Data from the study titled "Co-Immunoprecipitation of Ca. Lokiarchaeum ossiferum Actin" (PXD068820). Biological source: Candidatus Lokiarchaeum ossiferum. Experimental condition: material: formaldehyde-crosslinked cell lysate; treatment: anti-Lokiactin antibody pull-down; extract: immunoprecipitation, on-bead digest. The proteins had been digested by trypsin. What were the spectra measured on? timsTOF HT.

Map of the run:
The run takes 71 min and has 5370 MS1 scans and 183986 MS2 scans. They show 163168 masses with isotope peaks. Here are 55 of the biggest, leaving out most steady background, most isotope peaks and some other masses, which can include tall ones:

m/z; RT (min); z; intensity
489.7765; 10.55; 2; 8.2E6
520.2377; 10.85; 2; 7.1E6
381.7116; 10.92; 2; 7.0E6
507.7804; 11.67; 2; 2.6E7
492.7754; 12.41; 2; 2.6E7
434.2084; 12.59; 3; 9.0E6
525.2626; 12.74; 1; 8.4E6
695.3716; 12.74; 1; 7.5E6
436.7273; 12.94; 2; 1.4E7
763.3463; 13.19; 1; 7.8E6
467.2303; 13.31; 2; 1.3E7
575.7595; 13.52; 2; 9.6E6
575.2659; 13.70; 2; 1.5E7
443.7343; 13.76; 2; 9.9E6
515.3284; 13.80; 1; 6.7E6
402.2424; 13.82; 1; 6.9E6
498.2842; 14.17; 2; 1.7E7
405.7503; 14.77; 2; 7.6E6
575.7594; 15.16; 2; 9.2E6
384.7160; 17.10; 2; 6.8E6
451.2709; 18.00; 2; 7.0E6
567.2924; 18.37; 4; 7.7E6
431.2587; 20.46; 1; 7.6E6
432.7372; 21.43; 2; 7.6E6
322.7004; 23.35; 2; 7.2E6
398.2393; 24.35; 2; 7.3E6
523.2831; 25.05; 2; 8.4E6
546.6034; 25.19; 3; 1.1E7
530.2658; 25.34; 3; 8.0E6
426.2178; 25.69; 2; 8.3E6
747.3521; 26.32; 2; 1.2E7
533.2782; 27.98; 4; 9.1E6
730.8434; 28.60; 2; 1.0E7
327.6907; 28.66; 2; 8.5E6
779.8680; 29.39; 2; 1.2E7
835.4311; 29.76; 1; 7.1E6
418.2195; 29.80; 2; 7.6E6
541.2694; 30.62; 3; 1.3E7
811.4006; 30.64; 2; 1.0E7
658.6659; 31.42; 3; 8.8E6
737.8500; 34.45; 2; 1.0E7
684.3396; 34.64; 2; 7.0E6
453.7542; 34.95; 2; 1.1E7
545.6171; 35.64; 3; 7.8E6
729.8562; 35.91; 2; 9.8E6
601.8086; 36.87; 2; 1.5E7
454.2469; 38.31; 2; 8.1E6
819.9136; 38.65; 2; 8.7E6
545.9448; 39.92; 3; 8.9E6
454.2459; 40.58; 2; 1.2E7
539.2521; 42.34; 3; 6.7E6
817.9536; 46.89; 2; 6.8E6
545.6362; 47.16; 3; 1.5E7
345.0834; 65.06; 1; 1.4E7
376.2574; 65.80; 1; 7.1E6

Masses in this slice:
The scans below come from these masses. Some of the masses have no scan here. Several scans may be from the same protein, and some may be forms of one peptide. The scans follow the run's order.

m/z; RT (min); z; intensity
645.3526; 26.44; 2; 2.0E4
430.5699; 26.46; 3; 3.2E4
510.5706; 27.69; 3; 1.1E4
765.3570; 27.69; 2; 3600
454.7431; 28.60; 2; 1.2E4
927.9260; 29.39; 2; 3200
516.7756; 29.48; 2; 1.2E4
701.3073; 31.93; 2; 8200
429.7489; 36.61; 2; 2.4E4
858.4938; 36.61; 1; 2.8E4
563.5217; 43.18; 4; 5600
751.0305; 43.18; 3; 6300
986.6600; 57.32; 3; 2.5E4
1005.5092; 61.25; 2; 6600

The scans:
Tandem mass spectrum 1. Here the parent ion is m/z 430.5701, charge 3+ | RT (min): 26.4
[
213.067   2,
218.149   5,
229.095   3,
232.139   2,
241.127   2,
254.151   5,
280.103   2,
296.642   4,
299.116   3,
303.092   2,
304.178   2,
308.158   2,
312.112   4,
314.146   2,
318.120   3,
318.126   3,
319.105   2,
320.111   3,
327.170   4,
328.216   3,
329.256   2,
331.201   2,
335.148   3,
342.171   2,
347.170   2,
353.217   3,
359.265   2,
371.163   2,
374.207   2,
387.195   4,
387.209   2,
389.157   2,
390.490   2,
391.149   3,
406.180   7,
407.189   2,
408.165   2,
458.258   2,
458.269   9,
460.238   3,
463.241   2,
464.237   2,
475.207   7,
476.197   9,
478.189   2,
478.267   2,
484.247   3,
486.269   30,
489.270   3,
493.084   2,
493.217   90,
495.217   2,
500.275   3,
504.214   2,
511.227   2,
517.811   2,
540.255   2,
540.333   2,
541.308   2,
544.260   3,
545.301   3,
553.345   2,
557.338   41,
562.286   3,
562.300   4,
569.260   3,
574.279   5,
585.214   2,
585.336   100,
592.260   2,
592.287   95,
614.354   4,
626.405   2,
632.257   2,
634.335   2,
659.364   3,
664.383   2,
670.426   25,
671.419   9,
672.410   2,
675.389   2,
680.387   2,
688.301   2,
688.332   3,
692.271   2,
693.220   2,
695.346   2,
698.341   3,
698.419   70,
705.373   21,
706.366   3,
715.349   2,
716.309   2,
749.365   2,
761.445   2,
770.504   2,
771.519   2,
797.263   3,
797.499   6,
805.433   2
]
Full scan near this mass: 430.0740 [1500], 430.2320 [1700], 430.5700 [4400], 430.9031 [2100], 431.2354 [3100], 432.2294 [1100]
Putative peptide: TREVVIVSAC[Carbamidomethyl]R
P(correct): 0.99
From: 3-ketoacyl-CoA thiolase (NEF87_001581, A0ABY6HP46)
What each peak is: {"241.13": "b2-17", "296.64": "y5^2", "318.12": "y2-17", "319.11": "int SAC[Carbamidomethyl]", "335.15": "y2", "387.20": "b3", "389.16": "y3-17", "406.18": "y3", "458.27": "a4", "475.21": "y4-18", "476.20": "y4-17", "486.27": "b4", "493.22": "y4", "557.34": "a5", "574.28": "y5-18", "585.34": "b5", "592.29": "y5", "670.43": "a6", "688.33": "y6-17", "698.42": "b6", "705.37": "y6", "797.50": "b7"}

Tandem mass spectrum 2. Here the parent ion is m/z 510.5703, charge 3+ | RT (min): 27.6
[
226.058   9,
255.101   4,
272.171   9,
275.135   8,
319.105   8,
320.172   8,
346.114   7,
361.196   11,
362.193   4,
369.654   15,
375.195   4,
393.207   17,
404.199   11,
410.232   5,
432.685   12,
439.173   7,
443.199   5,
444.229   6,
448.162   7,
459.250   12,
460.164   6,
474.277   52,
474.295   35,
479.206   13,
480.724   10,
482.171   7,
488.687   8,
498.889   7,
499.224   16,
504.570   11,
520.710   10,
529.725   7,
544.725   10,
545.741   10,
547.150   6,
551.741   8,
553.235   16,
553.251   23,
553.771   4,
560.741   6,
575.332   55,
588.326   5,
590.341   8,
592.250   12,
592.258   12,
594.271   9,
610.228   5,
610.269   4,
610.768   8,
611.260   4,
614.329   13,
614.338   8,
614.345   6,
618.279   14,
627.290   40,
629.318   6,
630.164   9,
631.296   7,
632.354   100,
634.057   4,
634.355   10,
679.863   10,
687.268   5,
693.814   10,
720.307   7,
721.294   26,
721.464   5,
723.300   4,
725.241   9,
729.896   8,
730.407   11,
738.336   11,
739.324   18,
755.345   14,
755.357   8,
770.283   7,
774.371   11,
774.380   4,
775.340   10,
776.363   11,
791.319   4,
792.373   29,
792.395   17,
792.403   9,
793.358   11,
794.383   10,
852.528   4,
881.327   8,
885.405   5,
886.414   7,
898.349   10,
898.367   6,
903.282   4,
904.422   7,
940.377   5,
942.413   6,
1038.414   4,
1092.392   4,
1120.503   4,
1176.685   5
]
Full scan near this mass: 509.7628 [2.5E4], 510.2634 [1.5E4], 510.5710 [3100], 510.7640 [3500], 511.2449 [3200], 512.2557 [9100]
Putative peptide: KYTC[Carbamidomethyl]GQC[Carbamidomethyl]GTIWR
P(correct): 0.99
From: Uncharacterized protein (NEF87_004098, A0ABY6HWA7)
What each peak is: {"275.14": "b2-17", "319.11": "int TC[Carbamidomethyl]G", "361.20": "y2", "393.21": "b3", "474.28": "y3", "480.72": "y8-17^2", "482.17": "int YTC[Carbamidomethyl]G", "504.57": "parent-18^3", "553.25": "b4", "560.74": "y9-17^2", "575.33": "y4", "592.26": "b5-18", "610.27": "b5", "610.77": "y10-18^2", "611.26": "y10-17^2", "614.34": "y5-18", "632.35": "y5", "720.31": "b6-18", "721.29": "b6-17", "738.34": "b6", "774.37": "y6-18", "792.37": "y6", "881.33": "b7-17", "898.35": "b7", "1038.41": "b9-18"}

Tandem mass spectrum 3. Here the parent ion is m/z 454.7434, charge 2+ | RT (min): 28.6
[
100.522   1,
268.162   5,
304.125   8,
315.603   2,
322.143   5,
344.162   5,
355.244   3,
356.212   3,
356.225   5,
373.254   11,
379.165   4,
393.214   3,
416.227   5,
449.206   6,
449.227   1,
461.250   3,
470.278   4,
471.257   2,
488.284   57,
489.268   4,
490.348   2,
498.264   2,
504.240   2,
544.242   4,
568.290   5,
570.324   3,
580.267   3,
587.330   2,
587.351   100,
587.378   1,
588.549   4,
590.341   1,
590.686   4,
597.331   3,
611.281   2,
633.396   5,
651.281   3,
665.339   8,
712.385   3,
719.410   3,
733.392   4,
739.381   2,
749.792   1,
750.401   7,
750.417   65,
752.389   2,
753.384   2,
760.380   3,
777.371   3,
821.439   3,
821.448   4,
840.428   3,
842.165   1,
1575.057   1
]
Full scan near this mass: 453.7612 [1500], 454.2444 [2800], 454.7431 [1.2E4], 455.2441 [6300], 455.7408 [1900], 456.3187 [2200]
Putative peptide: SAYVDVVR
P(correct): 0.99
From: Uncharacterized protein (NEF87_002646, A0ABY6HS70)
What each peak is: {"304.13": "b3-18", "322.14": "b3", "355.24": "y3-18", "356.23": "y3-17", "373.25": "y3", "449.21": "int AYVD", "470.28": "y4-18", "471.26": "y4-17", "488.28": "y4", "570.32": "y5-17", "587.35": "y5", "733.39": "y6-17", "750.42": "y6", "821.45": "y7"}

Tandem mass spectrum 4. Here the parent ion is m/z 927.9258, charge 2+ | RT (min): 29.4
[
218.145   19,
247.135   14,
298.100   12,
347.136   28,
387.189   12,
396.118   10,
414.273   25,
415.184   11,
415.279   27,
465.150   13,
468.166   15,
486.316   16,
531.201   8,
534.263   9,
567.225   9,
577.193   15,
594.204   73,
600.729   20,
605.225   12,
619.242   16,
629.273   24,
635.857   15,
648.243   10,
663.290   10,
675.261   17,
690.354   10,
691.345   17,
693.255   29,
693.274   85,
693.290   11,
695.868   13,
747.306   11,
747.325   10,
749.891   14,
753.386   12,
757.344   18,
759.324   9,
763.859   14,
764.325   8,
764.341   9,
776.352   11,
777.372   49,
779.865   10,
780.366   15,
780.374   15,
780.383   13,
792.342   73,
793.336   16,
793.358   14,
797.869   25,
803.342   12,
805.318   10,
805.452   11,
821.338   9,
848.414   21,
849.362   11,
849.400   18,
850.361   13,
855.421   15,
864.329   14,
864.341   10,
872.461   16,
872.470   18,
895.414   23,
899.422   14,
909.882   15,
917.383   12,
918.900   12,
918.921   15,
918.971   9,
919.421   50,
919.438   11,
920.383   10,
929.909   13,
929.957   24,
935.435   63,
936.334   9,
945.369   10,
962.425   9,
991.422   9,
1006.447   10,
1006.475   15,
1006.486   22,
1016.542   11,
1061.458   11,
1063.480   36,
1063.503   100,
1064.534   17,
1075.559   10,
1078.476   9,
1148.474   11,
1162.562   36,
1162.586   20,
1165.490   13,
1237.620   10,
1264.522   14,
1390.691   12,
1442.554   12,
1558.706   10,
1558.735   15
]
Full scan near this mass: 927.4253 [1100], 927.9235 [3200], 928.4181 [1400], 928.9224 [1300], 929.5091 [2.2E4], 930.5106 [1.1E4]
Putative peptide: YDDAEVVGASASGGGDSAVK
P(correct): 0.90
From: Uncharacterized protein (NEF87_002646, A0ABY6HS70)
What each peak is: {"415.18": "int DAEV", "594.20": "b5", "675.26": "b6-18", "690.35": "y8", "693.27": "b6", "764.34": "a7", "777.37": "y9", "779.87": "y18-18^2", "780.37": "y18-17^2", "792.34": "b7", "848.41": "y10", "849.36": "b8", "918.92": "parent-18^2", "919.42": "parent-17^2", "920.38": "b9", "935.44": "y11", "1006.48": "y12", "1063.50": "y13", "1078.48": "b11", "1162.56": "y14", "1165.49": "b12", "1390.69": "y16", "1558.74": "y18-18"}

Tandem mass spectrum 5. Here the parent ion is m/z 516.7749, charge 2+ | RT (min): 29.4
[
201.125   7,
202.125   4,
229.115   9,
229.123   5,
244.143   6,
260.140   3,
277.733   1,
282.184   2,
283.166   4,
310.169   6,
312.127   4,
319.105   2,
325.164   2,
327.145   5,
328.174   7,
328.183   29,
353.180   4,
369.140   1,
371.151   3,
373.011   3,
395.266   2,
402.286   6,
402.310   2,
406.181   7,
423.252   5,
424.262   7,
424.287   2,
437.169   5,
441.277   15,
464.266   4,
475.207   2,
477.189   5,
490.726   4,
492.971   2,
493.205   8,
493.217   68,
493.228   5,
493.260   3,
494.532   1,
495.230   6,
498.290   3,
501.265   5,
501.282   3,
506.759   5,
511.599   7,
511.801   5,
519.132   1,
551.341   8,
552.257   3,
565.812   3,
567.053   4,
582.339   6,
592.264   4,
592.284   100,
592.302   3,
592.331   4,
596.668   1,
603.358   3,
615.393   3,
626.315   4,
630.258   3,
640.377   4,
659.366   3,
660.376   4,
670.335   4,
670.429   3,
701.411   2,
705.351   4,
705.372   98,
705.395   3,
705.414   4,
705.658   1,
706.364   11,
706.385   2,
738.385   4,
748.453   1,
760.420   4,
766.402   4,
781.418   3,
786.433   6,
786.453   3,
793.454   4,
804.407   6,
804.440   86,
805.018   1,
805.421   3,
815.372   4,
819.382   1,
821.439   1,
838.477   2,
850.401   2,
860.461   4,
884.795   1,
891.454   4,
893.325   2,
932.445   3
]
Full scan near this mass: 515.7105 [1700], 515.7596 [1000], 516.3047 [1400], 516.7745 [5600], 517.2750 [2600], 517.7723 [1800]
Against scan 1, the neutral mass is about 257.15 Da lighter. Shared peaks include that scan's y3, y4, y5 and y6. Shifted by that mass: scan 1's b4 to 229.12 (b2 here), b5 to 328.18 (b3 here), b6 to 441.28 (b4 here).
Putative peptide: EVVIVSAC[Carbamidomethyl]R
P(correct): 0.98
From: 3-ketoacyl-CoA thiolase (NEF87_001581, A0ABY6HP46)
What each peak is: {"201.13": "a2", "229.12": "b2", "319.11": "int SAC[Carbamidomethyl]", "328.18": "b3", "406.18": "y3", "441.28": "b4", "475.21": "y4-18", "493.22": "y4", "592.28": "y5", "705.37": "y6", "786.43": "y7-18", "804.44": "y7"}

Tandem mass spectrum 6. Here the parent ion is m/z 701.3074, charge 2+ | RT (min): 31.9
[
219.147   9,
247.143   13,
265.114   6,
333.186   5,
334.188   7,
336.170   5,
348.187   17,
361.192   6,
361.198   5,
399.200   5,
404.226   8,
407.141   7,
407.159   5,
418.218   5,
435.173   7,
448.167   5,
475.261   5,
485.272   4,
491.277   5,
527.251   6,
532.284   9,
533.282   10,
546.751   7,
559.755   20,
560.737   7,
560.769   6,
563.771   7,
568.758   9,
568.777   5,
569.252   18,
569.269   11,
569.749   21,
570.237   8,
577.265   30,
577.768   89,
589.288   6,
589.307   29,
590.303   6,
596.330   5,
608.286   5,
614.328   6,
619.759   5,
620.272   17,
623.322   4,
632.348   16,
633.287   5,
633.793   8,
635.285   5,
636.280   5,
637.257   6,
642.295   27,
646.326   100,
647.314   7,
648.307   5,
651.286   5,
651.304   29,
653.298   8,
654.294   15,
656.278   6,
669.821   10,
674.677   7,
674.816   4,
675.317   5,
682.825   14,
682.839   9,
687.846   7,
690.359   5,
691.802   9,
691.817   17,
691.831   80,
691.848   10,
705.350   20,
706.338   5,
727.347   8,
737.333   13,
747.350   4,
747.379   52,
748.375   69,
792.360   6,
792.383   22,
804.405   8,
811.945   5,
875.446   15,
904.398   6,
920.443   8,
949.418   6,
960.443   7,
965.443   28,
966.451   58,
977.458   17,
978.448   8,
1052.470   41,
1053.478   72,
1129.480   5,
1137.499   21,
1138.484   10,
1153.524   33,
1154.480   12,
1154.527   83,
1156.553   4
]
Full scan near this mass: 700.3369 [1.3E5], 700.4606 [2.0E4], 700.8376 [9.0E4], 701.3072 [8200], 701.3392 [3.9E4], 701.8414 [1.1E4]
Relative to scan 2, this peptide measures about 128.09 Da lighter. Shared peaks include that scan's y2, y5 and y6. Moved by the same mass: scan 2's b3 to 265.11 (b2 here).
Putative peptide: YTC[Carbamidomethyl]GQC[Carbamidomethyl]GTIWR
P(correct): 0.90
From: Uncharacterized protein (NEF87_004098, A0ABY6HWA7)
What each peak is: {"265.11": "b2", "361.20": "y2", "407.14": "b3-18", "560.74": "y9-17^2", "569.25": "y9^2", "569.75": "y9^2 13C", "632.35": "y5", "792.38": "y6", "920.44": "y7", "960.44": "y8-17", "977.46": "y8", "1137.50": "y9"}

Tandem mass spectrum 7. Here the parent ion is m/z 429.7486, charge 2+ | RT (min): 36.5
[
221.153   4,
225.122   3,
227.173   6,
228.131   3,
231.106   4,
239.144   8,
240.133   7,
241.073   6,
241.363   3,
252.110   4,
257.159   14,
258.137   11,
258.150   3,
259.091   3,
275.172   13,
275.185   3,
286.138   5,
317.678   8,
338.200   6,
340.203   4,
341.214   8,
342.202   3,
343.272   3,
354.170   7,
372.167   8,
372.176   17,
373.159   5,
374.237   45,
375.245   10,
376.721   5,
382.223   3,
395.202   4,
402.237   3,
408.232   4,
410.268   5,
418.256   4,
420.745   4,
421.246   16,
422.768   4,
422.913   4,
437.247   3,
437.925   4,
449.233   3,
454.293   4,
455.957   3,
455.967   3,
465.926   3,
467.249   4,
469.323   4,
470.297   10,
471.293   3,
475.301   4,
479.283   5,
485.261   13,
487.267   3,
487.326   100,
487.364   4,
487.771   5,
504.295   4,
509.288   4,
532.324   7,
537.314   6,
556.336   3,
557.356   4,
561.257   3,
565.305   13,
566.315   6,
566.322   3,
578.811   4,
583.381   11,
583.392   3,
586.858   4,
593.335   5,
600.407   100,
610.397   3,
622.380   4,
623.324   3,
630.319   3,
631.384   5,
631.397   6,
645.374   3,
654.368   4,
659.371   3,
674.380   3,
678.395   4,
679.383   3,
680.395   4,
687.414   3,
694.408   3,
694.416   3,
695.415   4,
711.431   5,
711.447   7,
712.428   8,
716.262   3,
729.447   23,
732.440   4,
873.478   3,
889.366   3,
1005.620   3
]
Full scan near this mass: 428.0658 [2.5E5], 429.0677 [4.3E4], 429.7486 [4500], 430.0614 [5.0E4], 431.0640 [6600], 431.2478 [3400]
Putative peptide: [Acetyl]-SEILVQK
P(correct): 0.98
From: Uncharacterized protein (NEF87_004098, A0ABY6HWA7)
What each peak is: {"227.17": "int IL", "257.16": "y2-18", "259.09": "b2", "275.17": "y2", "354.17": "b3-18", "372.18": "b3", "374.24": "y3", "420.75": "parent-18^2", "467.25": "b4-18", "470.30": "y4-17", "485.26": "b4", "487.33": "y4", "566.32": "b5-18", "583.38": "y5-17", "600.41": "y5", "711.45": "y6-18", "712.43": "y6-17", "729.45": "y6"}

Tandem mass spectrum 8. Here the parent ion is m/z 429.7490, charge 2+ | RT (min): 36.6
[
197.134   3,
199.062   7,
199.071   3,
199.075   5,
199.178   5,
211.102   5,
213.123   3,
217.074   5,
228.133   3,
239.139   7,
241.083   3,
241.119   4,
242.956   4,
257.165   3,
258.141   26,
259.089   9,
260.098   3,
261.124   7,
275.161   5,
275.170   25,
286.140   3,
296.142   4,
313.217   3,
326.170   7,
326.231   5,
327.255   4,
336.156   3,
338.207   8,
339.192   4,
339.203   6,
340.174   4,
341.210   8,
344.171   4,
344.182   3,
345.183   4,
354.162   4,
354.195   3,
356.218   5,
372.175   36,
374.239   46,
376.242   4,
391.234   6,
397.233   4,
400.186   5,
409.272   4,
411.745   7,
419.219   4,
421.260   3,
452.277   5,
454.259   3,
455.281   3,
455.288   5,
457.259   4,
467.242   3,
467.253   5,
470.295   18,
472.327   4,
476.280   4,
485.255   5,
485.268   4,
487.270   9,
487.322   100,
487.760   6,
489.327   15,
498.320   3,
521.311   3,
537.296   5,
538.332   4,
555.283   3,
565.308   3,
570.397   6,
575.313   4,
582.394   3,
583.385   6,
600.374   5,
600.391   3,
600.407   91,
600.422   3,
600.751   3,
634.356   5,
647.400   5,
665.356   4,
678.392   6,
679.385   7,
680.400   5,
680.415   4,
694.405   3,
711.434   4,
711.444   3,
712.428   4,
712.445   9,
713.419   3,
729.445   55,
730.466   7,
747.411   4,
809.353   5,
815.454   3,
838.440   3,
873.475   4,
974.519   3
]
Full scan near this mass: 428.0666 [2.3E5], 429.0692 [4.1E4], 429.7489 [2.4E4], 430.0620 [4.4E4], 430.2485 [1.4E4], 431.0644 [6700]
The same precursor as scan 7 and at about the same time. Recurring here: scan 7's b2, b3, b4, y2, y3, y4, y5 and y6.
Putative peptide: [Acetyl]-SEILVQK
P(correct): 0.99
From: Uncharacterized protein (NEF87_004098, A0ABY6HWA7)
What each peak is: {"228.13": "int VQ", "241.08": "b2-18", "258.14": "y2-17", "259.09": "b2", "275.17": "y2", "344.18": "a3", "354.16": "b3-18", "356.22": "y6-18^2", "372.18": "b3", "374.24": "y3", "455.28": "int EILV", "467.25": "b4-18", "470.30": "y4-17", "485.26": "b4", "487.32": "y4", "583.39": "y5-17", "600.41": "y5", "711.44": "y6-18", "712.43": "y6-17", "729.45": "y6"}

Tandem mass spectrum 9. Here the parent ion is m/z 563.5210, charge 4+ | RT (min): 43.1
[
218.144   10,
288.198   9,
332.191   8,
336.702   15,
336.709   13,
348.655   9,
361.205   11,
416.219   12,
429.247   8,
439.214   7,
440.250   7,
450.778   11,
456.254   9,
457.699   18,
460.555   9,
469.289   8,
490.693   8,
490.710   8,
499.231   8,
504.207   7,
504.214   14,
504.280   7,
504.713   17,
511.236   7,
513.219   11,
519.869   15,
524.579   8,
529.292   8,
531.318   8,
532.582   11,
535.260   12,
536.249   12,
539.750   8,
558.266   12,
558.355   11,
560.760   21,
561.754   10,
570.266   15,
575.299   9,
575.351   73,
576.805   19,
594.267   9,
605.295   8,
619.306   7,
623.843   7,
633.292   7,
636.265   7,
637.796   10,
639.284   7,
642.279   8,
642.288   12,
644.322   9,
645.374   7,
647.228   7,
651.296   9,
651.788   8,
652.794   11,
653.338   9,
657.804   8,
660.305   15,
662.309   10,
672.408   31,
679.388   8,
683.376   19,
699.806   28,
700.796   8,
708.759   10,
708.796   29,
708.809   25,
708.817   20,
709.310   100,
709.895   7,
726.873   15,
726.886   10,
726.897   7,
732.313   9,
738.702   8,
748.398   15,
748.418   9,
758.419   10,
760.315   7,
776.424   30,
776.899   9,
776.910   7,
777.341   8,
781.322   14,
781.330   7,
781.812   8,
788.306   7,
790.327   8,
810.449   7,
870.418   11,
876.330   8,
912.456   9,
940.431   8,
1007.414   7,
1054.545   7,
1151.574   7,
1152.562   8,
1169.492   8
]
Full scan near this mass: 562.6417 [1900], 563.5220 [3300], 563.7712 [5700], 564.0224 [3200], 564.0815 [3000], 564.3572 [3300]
Putative peptide: ETEDREHQIYDYPPIFAK
P(correct): 0.90
From: Uncharacterized protein (NEF87_004098, A0ABY6HWA7)
What each peak is: {"336.71": "y6^2", "504.21": "b8-18^2", "504.71": "b8-17^2", "513.22": "b8^2", "560.76": "b9-18^2", "575.35": "y5", "642.29": "b10-18^2", "651.30": "b10^2", "672.41": "y6", "699.81": "b11-18^2", "708.81": "b11^2", "732.31": "a6", "760.32": "b6", "781.33": "b12-18^2", "781.81": "b12-17^2", "790.33": "b12^2", "1007.41": "b8-18"}

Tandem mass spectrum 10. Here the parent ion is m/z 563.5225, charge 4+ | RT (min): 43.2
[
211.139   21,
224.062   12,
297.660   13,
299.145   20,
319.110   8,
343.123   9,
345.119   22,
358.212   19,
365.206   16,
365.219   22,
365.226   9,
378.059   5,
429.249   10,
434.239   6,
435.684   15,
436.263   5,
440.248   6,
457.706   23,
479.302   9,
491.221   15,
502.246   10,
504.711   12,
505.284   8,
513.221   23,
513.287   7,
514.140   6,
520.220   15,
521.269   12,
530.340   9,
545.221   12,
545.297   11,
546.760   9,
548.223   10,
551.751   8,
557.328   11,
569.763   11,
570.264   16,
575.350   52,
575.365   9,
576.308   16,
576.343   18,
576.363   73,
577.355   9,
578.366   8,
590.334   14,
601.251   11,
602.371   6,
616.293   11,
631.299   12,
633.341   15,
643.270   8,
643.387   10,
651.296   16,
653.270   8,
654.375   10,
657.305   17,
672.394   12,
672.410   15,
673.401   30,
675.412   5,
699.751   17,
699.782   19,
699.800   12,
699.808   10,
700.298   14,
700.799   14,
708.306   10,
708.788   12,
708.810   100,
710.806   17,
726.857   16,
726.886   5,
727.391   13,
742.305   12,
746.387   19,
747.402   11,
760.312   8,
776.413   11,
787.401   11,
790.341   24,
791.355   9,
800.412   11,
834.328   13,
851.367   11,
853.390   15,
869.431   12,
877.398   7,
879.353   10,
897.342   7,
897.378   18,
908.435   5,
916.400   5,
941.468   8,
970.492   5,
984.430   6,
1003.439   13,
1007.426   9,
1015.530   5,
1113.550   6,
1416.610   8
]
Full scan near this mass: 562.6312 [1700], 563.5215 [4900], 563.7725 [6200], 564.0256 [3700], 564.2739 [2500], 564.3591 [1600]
Same precursor as scan 9 and at about the same time. Recurring here: scan 9's b6, b8^2, b10^2, b11^2, b12^2, y5 and y6.
Putative peptide: ETEDREHQIYDYPPIFAK
P(correct): 0.99
From: Uncharacterized protein (NEF87_004098, A0ABY6HWA7)
What each peak is: {"358.21": "int PIF", "365.22": "y3", "429.25": "int PIFA", "504.71": "b8-17^2", "513.22": "b8^2", "569.76": "b9^2", "575.35": "y5", "651.30": "b10^2", "672.41": "y6", "699.80": "b11-18^2", "700.30": "b11-17^2", "700.80": "b11-17^2 13C", "708.81": "b11^2", "742.31": "b6-18", "746.39": "y12^2", "760.31": "b6", "790.34": "b12^2", "879.35": "b7-18", "897.38": "b7", "1007.43": "b8-18", "1416.61": "b11"}

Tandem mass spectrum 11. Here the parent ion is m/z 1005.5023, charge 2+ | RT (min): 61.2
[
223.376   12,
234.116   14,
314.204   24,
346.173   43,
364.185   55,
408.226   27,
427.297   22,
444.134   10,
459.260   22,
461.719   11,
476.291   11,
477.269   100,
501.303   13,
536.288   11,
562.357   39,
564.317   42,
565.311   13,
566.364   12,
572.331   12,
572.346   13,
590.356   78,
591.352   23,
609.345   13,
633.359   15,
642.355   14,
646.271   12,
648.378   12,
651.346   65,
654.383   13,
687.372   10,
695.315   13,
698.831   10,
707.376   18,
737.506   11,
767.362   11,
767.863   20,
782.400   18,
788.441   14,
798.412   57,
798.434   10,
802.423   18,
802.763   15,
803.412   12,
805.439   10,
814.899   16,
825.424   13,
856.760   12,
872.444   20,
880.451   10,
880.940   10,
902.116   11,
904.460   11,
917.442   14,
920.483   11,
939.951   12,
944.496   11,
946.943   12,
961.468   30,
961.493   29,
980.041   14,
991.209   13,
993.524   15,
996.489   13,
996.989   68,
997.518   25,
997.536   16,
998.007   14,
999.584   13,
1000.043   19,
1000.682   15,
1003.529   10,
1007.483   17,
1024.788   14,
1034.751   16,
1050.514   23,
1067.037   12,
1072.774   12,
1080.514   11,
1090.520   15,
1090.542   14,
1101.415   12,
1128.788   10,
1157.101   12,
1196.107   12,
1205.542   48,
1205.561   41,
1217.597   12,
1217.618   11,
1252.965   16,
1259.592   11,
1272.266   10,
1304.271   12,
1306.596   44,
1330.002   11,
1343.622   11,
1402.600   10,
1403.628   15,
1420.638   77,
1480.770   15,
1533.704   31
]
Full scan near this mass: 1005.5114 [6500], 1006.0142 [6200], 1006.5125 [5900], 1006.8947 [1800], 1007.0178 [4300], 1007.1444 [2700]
Putative peptide: YSLLLNTDEYFSGVNFK
P(correct): 0.99
From: Uncharacterized protein (NEF87_002646, A0ABY6HS70)
What each peak is: {"346.17": "b3-18", "364.19": "b3", "408.23": "y3", "459.26": "b4-18", "477.27": "b4", "562.36": "a5", "564.32": "y5", "572.35": "b5-18", "590.36": "b5", "651.35": "y6", "687.37": "b6-17", "767.36": "y13^2", "798.41": "y7", "805.44": "b7", "814.90": "y14-18^2", "880.45": "y15^2", "920.48": "b8", "961.47": "y8", "996.49": "parent-18^2", "996.99": "parent-17^2", "1090.52": "y9", "1205.54": "y10", "1306.60": "y11", "1402.60": "y12-18", "1403.63": "y12-17", "1420.64": "y12", "1533.70": "y13"}

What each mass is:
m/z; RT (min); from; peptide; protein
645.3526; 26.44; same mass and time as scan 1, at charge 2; TREVVIVSAC[Carbamidomethyl]R; 3-ketoacyl-CoA thiolase (A0ABY6HP46)
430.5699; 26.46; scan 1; TREVVIVSAC[Carbamidomethyl]R; 3-ketoacyl-CoA thiolase (A0ABY6HP46)
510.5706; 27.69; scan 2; KYTC[Carbamidomethyl]GQC[Carbamidomethyl]GTIWR; Uncharacterized protein (A0ABY6HWA7)
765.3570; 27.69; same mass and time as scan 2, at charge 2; KYTC[Carbamidomethyl]GQC[Carbamidomethyl]GTIWR; Uncharacterized protein (A0ABY6HWA7)
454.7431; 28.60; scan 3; SAYVDVVR; Uncharacterized protein (A0ABY6HS70)
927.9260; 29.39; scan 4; YDDAEVVGASASGGGDSAVK; Uncharacterized protein (A0ABY6HS70)
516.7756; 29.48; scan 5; EVVIVSAC[Carbamidomethyl]R; 3-ketoacyl-CoA thiolase (A0ABY6HP46)
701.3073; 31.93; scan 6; YTC[Carbamidomethyl]GQC[Carbamidomethyl]GTIWR; Uncharacterized protein (A0ABY6HWA7)
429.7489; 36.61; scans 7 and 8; [Acetyl]-SEILVQK; Uncharacterized protein (A0ABY6HWA7)
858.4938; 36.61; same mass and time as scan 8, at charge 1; [Acetyl]-SEILVQK; Uncharacterized protein (A0ABY6HWA7)
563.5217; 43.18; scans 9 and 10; ETEDREHQIYDYPPIFAK; Uncharacterized protein (A0ABY6HWA7)
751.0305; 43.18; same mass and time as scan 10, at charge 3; ETEDREHQIYDYPPIFAK; Uncharacterized protein (A0ABY6HWA7)
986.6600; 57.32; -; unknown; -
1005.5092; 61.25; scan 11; YSLLLNTDEYFSGVNFK; Uncharacterized protein (A0ABY6HS70)

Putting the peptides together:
- Scans 1 and 5: 2 peptides of 3-ketoacyl-CoA thiolase (NEF87_001581, A0ABY6HP46). These scans cover residues 70-80 of its 478 residues.
- Scans 2, 6, 7, 8, 9 and 10: 4 peptides of Uncharacterized protein (NEF87_004098, A0ABY6HWA7). These scans cover residues 2-8 and 28-57 of its 62 residues.
- Scans 3, 4 and 11: 3 peptides of Uncharacterized protein (NEF87_002646, A0ABY6HS70). These scans cover residues 65-81, 112-119 and 140-159 of its 207 residues.